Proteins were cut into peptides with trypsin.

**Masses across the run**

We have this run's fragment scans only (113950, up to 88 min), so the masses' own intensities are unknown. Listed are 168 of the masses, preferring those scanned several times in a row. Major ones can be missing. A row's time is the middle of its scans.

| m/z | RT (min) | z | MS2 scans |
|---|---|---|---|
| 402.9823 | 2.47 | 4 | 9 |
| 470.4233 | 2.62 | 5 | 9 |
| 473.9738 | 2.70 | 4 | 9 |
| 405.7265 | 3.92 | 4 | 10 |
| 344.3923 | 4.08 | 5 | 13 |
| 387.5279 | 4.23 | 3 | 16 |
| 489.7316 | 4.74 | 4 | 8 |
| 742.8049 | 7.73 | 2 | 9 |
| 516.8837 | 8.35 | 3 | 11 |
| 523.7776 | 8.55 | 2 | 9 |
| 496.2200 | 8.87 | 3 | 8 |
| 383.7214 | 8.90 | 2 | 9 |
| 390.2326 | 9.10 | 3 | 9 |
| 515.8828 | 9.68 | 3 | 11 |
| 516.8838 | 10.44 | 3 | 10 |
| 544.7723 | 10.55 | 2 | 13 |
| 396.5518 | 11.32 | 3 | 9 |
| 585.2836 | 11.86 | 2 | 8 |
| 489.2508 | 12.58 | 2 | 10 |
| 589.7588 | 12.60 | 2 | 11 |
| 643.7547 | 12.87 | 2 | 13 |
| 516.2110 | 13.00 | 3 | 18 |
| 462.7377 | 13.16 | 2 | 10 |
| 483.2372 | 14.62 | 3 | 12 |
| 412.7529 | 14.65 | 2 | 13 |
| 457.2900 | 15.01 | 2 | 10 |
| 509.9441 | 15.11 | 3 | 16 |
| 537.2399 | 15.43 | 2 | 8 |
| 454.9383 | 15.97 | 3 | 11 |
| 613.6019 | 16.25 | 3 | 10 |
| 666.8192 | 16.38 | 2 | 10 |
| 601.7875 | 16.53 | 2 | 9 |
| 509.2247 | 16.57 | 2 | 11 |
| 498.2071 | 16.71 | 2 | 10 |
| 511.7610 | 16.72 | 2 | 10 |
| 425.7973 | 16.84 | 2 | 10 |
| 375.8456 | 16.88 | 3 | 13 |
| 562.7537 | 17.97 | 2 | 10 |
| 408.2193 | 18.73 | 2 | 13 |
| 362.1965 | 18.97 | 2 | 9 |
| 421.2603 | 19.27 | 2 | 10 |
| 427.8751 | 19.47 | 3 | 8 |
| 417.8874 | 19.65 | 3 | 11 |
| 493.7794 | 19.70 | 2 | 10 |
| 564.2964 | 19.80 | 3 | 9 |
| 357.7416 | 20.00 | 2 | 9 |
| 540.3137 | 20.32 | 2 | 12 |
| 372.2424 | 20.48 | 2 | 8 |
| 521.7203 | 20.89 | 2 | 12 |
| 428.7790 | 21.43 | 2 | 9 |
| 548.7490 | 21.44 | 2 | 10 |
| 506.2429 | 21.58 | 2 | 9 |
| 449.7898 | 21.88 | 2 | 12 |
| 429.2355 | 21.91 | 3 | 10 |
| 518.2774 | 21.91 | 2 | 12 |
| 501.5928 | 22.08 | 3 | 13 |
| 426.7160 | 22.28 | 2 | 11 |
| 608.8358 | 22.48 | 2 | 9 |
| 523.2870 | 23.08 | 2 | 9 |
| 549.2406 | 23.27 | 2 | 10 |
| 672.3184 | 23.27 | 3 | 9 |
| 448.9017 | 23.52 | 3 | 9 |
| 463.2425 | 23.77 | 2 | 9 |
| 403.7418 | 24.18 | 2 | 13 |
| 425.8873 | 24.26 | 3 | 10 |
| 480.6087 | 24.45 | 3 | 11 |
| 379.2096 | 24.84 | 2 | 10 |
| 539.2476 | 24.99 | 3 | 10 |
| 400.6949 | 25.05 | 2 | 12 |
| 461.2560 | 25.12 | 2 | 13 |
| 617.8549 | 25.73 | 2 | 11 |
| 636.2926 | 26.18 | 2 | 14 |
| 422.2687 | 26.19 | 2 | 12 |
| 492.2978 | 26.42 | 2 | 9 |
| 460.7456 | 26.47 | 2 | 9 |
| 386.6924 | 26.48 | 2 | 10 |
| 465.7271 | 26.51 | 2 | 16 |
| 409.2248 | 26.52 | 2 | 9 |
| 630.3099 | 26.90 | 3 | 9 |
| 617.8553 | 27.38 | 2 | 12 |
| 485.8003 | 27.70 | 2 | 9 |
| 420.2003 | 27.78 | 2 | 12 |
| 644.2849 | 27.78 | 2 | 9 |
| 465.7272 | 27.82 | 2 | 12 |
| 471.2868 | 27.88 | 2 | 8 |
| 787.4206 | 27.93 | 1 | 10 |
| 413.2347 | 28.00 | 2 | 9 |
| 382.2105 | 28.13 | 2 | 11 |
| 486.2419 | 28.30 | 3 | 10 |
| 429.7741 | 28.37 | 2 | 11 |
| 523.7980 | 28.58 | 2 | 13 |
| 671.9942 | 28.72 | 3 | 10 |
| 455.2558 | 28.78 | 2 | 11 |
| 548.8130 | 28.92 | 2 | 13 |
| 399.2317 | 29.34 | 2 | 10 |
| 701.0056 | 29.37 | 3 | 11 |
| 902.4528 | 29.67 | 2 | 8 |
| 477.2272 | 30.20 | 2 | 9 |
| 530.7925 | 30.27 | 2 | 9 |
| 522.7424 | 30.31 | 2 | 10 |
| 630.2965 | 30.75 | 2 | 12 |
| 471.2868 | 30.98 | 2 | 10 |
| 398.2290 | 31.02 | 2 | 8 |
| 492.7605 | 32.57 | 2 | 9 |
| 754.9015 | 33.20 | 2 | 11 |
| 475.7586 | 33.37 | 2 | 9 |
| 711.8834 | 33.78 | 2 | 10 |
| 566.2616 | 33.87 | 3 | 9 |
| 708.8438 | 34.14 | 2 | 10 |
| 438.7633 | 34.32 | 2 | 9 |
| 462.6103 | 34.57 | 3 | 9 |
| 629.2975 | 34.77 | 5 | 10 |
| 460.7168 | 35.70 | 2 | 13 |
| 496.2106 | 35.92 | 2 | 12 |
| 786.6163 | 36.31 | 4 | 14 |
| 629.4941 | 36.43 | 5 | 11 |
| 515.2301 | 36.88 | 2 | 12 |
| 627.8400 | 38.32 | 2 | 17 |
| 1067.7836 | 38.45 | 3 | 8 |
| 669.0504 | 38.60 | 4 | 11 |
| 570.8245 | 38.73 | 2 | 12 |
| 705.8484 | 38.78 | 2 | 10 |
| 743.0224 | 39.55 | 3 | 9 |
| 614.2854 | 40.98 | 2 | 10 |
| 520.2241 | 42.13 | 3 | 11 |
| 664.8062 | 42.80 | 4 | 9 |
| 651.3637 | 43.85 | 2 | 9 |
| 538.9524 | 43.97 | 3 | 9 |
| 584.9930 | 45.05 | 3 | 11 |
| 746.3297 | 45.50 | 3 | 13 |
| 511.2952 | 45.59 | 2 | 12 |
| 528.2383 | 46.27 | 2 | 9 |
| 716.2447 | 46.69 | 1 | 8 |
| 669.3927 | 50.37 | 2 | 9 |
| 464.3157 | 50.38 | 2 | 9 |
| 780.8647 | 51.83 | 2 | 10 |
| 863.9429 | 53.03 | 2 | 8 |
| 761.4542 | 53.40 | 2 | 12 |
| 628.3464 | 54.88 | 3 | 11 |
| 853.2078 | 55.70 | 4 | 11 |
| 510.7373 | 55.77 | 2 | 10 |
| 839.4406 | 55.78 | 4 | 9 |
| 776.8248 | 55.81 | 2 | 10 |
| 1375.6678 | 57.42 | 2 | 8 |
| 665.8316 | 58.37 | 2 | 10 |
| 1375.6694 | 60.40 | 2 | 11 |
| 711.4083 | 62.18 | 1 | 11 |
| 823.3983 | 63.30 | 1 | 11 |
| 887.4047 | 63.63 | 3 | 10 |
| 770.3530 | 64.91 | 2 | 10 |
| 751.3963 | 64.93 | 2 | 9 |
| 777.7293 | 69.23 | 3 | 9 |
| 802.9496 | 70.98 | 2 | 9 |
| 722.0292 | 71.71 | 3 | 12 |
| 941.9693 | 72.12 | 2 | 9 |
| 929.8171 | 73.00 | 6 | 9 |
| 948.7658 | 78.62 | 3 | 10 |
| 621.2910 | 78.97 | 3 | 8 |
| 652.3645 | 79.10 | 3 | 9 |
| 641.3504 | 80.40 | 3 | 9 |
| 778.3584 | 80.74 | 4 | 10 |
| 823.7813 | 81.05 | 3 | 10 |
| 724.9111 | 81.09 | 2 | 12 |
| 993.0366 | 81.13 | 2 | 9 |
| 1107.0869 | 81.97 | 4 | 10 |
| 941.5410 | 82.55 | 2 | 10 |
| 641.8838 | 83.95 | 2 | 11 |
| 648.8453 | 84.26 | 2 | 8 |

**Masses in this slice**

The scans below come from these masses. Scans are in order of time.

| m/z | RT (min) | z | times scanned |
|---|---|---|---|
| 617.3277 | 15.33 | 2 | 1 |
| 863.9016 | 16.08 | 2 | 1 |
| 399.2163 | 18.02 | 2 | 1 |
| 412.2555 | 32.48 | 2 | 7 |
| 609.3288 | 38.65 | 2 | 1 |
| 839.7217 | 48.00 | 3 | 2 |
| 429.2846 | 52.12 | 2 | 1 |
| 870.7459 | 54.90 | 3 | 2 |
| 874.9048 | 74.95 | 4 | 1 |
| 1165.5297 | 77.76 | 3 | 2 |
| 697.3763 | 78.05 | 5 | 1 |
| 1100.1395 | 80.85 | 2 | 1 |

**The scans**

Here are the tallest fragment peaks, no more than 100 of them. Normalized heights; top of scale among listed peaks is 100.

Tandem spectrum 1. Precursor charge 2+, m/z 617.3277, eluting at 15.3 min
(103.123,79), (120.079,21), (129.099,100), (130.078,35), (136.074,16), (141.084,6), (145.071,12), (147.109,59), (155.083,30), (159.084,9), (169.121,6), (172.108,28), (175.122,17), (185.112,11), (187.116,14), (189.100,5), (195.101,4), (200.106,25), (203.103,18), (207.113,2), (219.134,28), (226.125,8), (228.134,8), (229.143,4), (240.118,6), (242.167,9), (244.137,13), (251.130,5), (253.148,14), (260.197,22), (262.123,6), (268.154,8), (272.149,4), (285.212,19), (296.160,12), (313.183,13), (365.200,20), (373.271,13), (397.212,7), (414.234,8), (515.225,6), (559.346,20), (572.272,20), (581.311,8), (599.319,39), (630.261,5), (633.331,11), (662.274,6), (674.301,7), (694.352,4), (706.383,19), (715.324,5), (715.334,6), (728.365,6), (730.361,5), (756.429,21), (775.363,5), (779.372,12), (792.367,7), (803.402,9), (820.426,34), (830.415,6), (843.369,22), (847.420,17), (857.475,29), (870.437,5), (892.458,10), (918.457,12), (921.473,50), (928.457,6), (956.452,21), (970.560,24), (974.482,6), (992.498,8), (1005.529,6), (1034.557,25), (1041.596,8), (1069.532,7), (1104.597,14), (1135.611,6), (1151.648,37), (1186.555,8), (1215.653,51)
Likeliest peptide: QALTNM(ox)GEILK
Probability correct: 99%
Peaks accounted for:
mz,ion
172.11,a(2)
200.11,b(2)
260.20,y(2)
296.16,b(3)-NH3
313.18,b(3)
397.21,b(4)-NH3
414.23,b(4)
559.35,y(5)
706.38,y(6)
756.43,y(7)-CH4SO
803.40,y(7)-NH3
820.43,y(7)
843.37,b(8)-H2O
857.48,y(8)-CH4SO
921.47,y(8)
956.45,b(9)-H2O
970.56,y(9)-CH4SO
1034.56,y(9)
1041.60,y(10)-CH4SO
1069.53,b(10)-H2O

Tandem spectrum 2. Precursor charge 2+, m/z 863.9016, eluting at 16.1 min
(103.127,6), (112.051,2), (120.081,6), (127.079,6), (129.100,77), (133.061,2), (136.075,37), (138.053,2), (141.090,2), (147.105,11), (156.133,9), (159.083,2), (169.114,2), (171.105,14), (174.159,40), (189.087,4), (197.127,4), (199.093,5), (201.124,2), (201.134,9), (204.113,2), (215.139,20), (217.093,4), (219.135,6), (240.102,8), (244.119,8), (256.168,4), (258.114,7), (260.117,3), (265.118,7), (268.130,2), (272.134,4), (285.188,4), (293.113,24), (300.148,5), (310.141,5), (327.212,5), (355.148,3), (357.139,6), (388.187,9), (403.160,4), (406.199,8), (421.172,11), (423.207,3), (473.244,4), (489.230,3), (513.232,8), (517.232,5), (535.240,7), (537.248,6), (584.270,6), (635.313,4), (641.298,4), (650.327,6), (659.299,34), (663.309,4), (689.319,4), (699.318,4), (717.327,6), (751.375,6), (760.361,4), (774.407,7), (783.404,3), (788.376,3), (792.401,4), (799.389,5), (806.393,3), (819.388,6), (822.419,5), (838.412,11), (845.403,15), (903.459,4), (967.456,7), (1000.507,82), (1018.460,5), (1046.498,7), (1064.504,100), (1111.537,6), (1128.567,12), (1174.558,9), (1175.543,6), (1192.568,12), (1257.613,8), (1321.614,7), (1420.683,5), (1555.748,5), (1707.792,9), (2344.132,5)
Likeliest peptide: EIYEQPESTLNTM(ox)R
Probability correct: 98%
Peaks accounted for:
mz,ion
136.08,imm(Y)
215.14,a(2)
388.19,b(3)-H2O
403.16,int. YEQ-H2O
406.20,b(3)
421.17,int. YEQ
423.21,y(3)
517.23,b(4)-H2O
535.24,b(4)
537.25,y(4)
650.33,y(5)
663.31,b(5)
751.38,y(6)
760.36,b(6)
799.39,y(13)++
838.41,y(7)
903.46,y(8)-CH4SO
967.46,y(8)
1000.51,y(9)-CH4SO
1046.50,y(9)-H2O
1064.50,y(9)
1128.57,y(10)-CH4SO
1174.56,y(10)-H2O
1175.54,y(10)-NH3
1192.57,y(10)
1257.61,y(11)-CH4SO
1321.61,y(11)
1420.68,y(12)-CH4SO

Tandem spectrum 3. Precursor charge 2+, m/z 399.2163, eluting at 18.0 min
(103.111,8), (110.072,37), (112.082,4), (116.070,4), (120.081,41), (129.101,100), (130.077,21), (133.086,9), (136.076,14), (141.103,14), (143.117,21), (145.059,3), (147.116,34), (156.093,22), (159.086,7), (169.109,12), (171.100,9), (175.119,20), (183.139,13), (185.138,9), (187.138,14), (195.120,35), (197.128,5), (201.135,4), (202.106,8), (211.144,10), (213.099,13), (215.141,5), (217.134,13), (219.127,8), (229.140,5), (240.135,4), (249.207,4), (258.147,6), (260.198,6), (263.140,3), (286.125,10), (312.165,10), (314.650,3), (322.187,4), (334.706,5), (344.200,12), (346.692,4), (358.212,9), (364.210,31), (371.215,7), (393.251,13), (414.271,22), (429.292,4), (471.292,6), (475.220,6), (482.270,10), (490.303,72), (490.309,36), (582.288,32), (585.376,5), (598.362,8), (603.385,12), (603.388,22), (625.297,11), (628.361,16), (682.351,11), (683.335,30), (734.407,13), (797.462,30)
Likeliest peptide: unknown

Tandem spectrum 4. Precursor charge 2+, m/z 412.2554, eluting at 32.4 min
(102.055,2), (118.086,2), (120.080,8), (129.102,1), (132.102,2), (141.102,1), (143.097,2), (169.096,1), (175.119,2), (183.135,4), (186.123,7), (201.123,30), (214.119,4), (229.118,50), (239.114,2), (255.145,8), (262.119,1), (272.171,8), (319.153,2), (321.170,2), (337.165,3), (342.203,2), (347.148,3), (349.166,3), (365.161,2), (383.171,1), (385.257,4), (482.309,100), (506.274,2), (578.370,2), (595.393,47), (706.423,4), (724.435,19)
Likeliest peptide: DLPLIPR
Probability correct: 30%
Alternative assignments: DIPLLPR, probability 30%; DLLPIPR, probability 30%
Peaks accounted for (top candidate):
mz,ion
175.12,y(1)
201.12,a(2)
229.12,b(2)
255.15,y(2)-NH3
272.17,y(2)
385.26,y(3)
578.37,y(5)-NH3
595.39,y(5)

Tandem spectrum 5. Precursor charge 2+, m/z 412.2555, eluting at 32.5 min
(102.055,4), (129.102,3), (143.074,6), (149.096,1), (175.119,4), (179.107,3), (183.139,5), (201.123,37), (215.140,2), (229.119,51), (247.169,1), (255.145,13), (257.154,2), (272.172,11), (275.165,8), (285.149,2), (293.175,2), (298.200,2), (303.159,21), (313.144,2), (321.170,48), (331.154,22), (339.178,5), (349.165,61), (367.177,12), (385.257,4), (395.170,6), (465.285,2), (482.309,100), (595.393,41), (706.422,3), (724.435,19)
Likeliest peptide: DLPLIPR
Probability correct: 30%
Alternative assignments: DIPLLPR, probability 30%; DLLPIPR, probability 25%
Peaks accounted for (top candidate):
mz,ion
175.12,y(1)
201.12,a(2)
229.12,b(2)
255.15,y(2)-NH3
272.17,y(2)
298.20,y(5)++
385.26,y(3)
595.39,y(5)

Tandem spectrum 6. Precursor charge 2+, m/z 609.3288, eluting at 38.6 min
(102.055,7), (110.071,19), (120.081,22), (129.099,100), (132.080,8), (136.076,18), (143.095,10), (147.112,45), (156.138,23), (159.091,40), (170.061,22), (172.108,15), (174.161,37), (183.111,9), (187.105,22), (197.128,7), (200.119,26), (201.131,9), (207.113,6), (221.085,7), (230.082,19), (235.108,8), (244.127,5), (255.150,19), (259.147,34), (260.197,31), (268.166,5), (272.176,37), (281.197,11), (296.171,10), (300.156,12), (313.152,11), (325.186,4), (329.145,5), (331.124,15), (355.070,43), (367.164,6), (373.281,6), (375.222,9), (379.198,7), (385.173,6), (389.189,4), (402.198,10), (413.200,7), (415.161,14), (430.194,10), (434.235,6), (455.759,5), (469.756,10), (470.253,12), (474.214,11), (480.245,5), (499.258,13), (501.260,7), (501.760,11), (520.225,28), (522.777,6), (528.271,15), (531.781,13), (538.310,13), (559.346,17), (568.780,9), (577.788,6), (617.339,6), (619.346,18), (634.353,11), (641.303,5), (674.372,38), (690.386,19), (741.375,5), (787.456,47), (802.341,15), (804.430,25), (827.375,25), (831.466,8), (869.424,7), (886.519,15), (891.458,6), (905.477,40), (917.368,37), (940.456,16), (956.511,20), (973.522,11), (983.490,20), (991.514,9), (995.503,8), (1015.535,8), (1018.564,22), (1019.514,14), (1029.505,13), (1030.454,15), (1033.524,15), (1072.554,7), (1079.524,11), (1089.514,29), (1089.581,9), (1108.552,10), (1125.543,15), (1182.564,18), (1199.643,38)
Compared with scan 1, this peptide measures about 16.00 Da lighter. Recurring here: scan 1's y(2) and y(5). Moved by the same mass: scan 1's y(6) to 690.39, y(7) to 804.43, y(8) to 905.48, y(9) to 1018.56.
Likeliest peptide: QALTNMGEILK
Probability correct: 99%
Peaks accounted for:
mz,ion
102.06,imm(E)
147.11,y(1)
172.11,a(2)
260.20,y(2)
373.28,y(3)
559.35,y(5)
641.30,b(6)-H2O
690.39,y(6)
804.43,y(7)
827.38,b(8)-H2O
905.48,y(8)
940.46,b(9)-H2O
1018.56,y(9)

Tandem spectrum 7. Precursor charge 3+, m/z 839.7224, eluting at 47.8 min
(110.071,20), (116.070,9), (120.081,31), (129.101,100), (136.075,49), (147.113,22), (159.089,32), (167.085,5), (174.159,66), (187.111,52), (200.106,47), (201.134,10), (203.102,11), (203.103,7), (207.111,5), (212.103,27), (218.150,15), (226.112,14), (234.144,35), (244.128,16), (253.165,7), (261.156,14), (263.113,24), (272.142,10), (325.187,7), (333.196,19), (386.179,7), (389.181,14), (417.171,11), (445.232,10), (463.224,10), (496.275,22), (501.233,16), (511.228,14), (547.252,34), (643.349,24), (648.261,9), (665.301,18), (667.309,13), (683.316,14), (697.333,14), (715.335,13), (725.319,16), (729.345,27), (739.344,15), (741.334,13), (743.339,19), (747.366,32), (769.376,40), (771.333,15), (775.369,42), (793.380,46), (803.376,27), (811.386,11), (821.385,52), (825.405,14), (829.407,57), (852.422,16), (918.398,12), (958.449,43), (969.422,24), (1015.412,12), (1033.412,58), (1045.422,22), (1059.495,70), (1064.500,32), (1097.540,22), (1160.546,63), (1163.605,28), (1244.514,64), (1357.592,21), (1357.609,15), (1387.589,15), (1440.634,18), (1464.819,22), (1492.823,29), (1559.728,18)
Likeliest peptide: AQWM(ox)THFDPNLTTEADFYVSK
Probability correct: 90%
Peaks accounted for:
mz,ion
110.07,imm(H)
120.08,imm(F)
129.10,y(1)-H2O
136.08,imm(Y)
147.11,y(1)
159.09,imm(W)
200.11,b(2)
234.14,y(2)
325.19,int. PNL
386.18,b(3)
445.23,int. LTTE
496.28,y(4)
643.35,y(5)
829.41,y(7)
918.40,b(7)
958.45,y(8)
969.42,b(8)-CH4SO
1015.41,b(8)-H2O
1033.41,b(8)
1059.50,y(9)
1160.55,y(10)
1244.51,b(10)
1357.59,b(11)
1440.63,b(12)-H2O

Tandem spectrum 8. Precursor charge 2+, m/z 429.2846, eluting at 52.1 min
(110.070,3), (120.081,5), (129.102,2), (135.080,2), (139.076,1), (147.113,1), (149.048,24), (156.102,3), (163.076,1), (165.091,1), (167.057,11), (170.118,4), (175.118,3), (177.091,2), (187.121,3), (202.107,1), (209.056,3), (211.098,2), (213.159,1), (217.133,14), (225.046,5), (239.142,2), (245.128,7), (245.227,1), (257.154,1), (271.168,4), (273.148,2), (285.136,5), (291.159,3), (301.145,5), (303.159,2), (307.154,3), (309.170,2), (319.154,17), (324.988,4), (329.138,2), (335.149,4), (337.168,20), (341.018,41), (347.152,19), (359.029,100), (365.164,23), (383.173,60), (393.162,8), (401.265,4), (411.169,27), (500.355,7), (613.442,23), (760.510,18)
Likeliest peptide: PFLVLIR
Probability correct: 60%
Peaks accounted for:
mz,ion
120.08,imm(F)
175.12,y(1)
217.13,a(2)
245.13,b(2)
500.36,y(4)
613.44,y(5)
760.51,y(6)

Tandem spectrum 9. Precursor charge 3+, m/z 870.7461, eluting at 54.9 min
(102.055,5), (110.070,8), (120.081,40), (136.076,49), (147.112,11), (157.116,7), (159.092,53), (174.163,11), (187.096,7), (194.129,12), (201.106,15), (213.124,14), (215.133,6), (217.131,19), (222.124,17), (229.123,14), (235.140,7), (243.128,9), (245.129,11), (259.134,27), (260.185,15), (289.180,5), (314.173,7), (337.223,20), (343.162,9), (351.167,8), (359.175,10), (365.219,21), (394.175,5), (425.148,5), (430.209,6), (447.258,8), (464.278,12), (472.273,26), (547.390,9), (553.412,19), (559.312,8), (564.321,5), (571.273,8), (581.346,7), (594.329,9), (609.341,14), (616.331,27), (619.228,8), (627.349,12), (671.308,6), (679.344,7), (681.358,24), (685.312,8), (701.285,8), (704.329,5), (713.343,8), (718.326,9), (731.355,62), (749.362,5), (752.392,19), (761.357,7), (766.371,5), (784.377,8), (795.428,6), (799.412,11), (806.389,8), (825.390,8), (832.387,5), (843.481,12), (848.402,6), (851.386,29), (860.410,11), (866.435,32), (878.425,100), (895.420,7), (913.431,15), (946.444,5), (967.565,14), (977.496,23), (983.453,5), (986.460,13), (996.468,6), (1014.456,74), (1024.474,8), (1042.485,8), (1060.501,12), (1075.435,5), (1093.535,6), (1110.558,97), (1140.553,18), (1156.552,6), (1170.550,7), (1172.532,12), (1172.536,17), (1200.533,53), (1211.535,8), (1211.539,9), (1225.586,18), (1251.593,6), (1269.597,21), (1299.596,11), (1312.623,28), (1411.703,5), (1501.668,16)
Likeliest peptide: AELIHDGNYWVSDPFNASFSAAAK
Probability correct: 99%
Peaks accounted for:
mz,ion
102.06,imm(E)
110.07,imm(H)
120.08,imm(F)
136.08,imm(Y)
147.11,y(1)
159.09,imm(W)
314.17,b(3)
359.18,int. PFN
430.21,int. PFNA
447.26,y(5)
564.32,b(5)
594.33,y(6)
679.34,b(6)
681.36,y(7)
752.39,y(8)
832.39,b(8)-H2O
866.44,y(9)
996.47,y(10)-NH3
1093.54,y(11)-NH3
1110.56,y(11)
1225.59,y(12)
1312.62,y(13)
1411.70,y(14)

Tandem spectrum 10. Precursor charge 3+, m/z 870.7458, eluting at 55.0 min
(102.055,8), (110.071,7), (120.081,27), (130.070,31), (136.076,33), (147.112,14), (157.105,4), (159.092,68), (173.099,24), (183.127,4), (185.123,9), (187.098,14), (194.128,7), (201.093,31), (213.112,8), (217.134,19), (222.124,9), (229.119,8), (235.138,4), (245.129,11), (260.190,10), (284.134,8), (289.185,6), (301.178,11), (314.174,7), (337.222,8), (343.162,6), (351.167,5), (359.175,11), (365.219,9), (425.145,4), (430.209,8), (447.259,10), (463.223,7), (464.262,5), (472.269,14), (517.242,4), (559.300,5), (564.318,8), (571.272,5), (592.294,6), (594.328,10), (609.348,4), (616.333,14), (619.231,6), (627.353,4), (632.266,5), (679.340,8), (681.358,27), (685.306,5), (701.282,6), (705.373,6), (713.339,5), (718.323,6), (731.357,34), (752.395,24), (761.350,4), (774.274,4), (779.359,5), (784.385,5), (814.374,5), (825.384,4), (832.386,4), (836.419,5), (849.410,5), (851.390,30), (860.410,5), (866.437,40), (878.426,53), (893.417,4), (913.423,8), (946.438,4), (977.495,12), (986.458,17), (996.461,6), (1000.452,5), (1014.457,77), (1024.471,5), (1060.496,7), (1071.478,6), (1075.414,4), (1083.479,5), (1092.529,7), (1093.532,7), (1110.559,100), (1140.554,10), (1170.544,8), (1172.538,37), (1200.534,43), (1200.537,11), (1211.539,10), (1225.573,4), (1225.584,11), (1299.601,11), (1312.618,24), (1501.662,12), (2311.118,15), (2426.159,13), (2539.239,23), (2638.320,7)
Same precursor as scan 9 and at about the same time. Shared peaks include scan 9's y(5), y(6), y(7), y(8), y(9), y(11), y(12) and y(13).
Likeliest peptide: AELIHDGNYWVSDPFNASFSAAAK
Probability correct: 99%
Peaks accounted for:
mz,ion
102.06,imm(E)
110.07,imm(H)
120.08,imm(F)
136.08,imm(Y)
147.11,y(1)
159.09,imm(W)
289.19,y(3)
314.17,b(3)
359.18,int. PFN
430.21,int. PFNA
447.26,y(5)
517.24,int. PFNAS
564.32,b(5)
594.33,y(6)
679.34,b(6)
681.36,y(7)
752.40,y(8)
832.39,b(8)-H2O
849.41,y(9)-NH3
866.44,y(9)
996.46,b(9)-NH3
1000.45,b(18)-NH3++
1083.48,y(20)-H2O++
1092.53,y(11)-H2O
1093.53,y(11)-NH3
1110.56,y(11)
1225.58,y(12)
1312.62,y(13)
2539.24,y(23)

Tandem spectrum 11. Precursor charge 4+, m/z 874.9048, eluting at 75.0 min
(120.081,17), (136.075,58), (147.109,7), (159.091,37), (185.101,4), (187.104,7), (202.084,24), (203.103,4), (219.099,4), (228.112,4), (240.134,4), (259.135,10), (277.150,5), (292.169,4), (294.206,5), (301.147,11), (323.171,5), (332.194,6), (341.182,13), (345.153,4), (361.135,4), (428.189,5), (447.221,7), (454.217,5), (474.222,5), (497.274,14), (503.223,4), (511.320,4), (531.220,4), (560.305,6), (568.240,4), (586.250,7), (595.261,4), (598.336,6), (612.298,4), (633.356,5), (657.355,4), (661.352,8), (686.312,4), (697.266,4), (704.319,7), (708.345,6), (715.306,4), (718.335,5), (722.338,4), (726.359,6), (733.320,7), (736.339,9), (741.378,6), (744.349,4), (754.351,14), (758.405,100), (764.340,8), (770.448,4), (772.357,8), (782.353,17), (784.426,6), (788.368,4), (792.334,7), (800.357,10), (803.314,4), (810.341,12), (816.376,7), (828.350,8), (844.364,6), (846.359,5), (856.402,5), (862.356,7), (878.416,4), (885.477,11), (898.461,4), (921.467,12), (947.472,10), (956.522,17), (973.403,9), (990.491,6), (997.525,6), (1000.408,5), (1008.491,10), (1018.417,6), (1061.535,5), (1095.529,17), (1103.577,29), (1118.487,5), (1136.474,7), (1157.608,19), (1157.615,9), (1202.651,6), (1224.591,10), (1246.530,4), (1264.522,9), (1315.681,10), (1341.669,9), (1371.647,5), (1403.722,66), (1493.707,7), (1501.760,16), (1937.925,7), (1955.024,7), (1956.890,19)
Likeliest peptide: GSTDITFWVGETGWPTDGTNFESSYPTLDNAK with an M+3 precursor
Probability correct: 90%
Peaks accounted for:
mz,ion
120.08,imm(F)
136.08,imm(Y)
159.09,imm(W)
332.19,y(3)
361.14,b(4)
447.22,y(4)
474.22,b(5)
560.31,y(5)
586.25,int. PTDGTN
612.30,int. PTLDNA
661.35,y(6)
704.32,b(7)-H2O
722.34,b(7)
741.38,y(7)-NH3
758.41,y(7)
921.47,y(8)
990.49,y(9)-H2O
1008.49,y(9)
1095.53,y(10)
1224.59,y(11)
1371.65,y(12)
1956.89,y(18)

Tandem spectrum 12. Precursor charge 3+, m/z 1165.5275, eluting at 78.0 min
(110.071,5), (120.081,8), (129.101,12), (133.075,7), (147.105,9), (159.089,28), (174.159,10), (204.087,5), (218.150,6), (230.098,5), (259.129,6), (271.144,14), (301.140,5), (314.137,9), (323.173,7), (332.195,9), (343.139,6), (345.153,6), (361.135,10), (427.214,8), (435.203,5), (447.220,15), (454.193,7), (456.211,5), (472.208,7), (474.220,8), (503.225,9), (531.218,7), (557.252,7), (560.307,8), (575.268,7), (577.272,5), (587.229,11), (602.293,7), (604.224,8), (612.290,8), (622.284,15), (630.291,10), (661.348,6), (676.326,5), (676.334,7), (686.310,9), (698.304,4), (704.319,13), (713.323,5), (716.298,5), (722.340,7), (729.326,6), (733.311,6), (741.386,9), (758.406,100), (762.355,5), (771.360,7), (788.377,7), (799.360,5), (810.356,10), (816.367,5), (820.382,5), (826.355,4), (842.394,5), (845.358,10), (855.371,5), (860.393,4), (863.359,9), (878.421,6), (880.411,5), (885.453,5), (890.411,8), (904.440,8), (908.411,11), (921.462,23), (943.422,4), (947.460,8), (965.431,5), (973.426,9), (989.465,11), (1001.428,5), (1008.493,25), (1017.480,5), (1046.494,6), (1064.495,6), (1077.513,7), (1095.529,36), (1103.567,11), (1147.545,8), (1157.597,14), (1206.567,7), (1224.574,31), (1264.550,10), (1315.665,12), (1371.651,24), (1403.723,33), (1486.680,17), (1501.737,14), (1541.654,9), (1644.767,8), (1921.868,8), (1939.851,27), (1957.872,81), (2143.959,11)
Likeliest peptide: GSTDITFWVGETGWPTDGTN(deam)FESSYPTLDNAK
Probability correct: 98%
Peaks accounted for:
mz,ion
120.08,imm(F)
159.09,imm(W)
218.15,y(2)
314.14,int. PTD
332.20,y(3)
345.15,int. TGW
361.14,b(4)
435.20,int. TFW
447.22,y(4)
456.21,b(5)-H2O
472.21,int. PTDGT
474.22,b(5)
557.25,b(6)-H2O
560.31,y(5)
575.27,b(6)
587.23,int. PTDGTN(deam)
661.35,y(6)
704.32,b(7)-H2O
722.34,b(7)
741.39,y(7)-NH3
758.41,y(7)
890.41,b(8)-H2O
904.44,y(8)-NH3
908.41,b(8)
921.46,y(8)
989.47,b(9)-H2O
1008.49,y(9)
1046.49,b(10)-H2O
1064.50,b(10)
1077.51,y(10)-H2O
1095.53,y(10)
1206.57,y(11)-H2O
1224.57,y(11)
1371.65,y(12)
1486.68,y(13)
1644.77,y(15)
1939.85,y(18)-H2O
1957.87,y(18)
2143.96,y(19)

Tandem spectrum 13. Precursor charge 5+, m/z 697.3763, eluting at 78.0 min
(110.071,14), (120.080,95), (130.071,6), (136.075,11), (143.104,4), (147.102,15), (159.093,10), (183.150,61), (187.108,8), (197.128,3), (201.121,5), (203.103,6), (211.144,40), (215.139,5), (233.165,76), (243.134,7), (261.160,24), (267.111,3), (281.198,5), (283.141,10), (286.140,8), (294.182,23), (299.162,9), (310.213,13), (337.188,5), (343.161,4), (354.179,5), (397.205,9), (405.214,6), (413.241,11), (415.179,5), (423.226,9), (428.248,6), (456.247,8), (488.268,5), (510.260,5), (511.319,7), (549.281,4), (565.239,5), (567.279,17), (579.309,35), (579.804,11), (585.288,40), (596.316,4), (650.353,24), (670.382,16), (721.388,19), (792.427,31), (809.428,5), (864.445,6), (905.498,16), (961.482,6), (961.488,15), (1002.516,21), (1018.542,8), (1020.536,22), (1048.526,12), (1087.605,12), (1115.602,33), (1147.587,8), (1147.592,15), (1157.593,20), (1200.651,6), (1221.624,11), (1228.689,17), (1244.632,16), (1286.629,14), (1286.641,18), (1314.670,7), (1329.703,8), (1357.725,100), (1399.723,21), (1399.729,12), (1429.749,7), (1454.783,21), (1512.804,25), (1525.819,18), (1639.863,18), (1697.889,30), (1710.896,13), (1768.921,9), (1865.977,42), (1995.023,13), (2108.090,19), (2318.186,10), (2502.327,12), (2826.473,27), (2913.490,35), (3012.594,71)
Likeliest peptide: FLPIVSPFHSHLLEPANALIEHDLAAAGVEFK
Probability correct: 99%
Peaks accounted for:
mz,ion
110.07,imm(H)
120.08,imm(F)
183.15,int. LP-CO
187.11,int. VS
211.14,int. LP
215.14,int. LE-CO
233.17,a(2)
243.13,int. LE
261.16,b(2)
267.11,int. EH
283.14,int. PAN
286.14,int. GVE
294.18,y(2)
310.21,int. PIV
354.18,int. PANA
405.21,y(3)-H2O
423.23,y(3)
579.31,y(5)
650.35,y(6)
721.39,y(7)
792.43,y(8)
905.50,y(9)
1002.52,y(10)-H2O
1020.54,y(10)
1157.59,y(11)
1286.64,y(12)
1399.72,y(13)
1512.80,y(14)
1697.89,y(16)
1768.92,y(17)
1865.98,y(18)
1995.02,y(19)
2108.09,y(20)
2826.47,y(26)
2913.49,y(27)
3012.59,y(28)

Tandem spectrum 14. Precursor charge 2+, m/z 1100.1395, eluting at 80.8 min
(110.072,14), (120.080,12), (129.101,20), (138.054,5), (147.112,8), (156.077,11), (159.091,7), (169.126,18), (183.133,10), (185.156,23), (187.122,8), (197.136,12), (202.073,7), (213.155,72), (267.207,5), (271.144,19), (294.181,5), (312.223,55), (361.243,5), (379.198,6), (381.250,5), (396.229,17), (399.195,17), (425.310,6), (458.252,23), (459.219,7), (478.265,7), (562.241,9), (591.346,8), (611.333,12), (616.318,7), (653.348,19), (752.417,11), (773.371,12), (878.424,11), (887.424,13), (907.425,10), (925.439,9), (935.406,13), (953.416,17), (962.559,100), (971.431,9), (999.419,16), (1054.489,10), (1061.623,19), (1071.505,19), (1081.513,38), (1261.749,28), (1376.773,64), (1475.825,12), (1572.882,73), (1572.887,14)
Likeliest peptide: VLVISNPVN(deam)SLVPIVYETLK with an M+1 precursor
Probability correct: 90%
Peaks accounted for:
mz,ion
129.10,y(1)-H2O
147.11,y(1)
312.22,b(3)
361.24,y(3)
425.31,b(4)
653.35,y(5)
752.42,y(6)
962.56,y(8)
1061.62,y(9)
1261.75,y(11)
1376.77,y(12)
1475.83,y(13)
1572.89,y(14)

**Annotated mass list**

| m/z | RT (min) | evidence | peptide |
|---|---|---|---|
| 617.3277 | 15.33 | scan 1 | QALTNM(ox)GEILK |
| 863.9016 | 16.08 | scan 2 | EIYEQPESTLNTM(ox)R |
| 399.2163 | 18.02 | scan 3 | not assigned |
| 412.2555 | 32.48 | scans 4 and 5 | DLPLIPR (only a guess) |
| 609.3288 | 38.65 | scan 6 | QALTNMGEILK |
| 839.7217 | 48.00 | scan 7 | AQWM(ox)THFDPNLTTEADFYVSK |
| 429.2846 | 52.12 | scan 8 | PFLVLIR (uncertain) |
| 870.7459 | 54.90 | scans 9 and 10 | AELIHDGNYWVSDPFNASFSAAAK |
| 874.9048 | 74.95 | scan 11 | GSTDITFWVGETGWPTDGTNFESSYPTLDNAK with an M+3 precursor |
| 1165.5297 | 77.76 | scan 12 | GSTDITFWVGETGWPTDGTN(deam)FESSYPTLDNAK |
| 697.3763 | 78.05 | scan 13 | FLPIVSPFHSHLLEPANALIEHDLAAAGVEFK |
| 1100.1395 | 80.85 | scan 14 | VLVISNPVN(deam)SLVPIVYETLK with an M+1 precursor |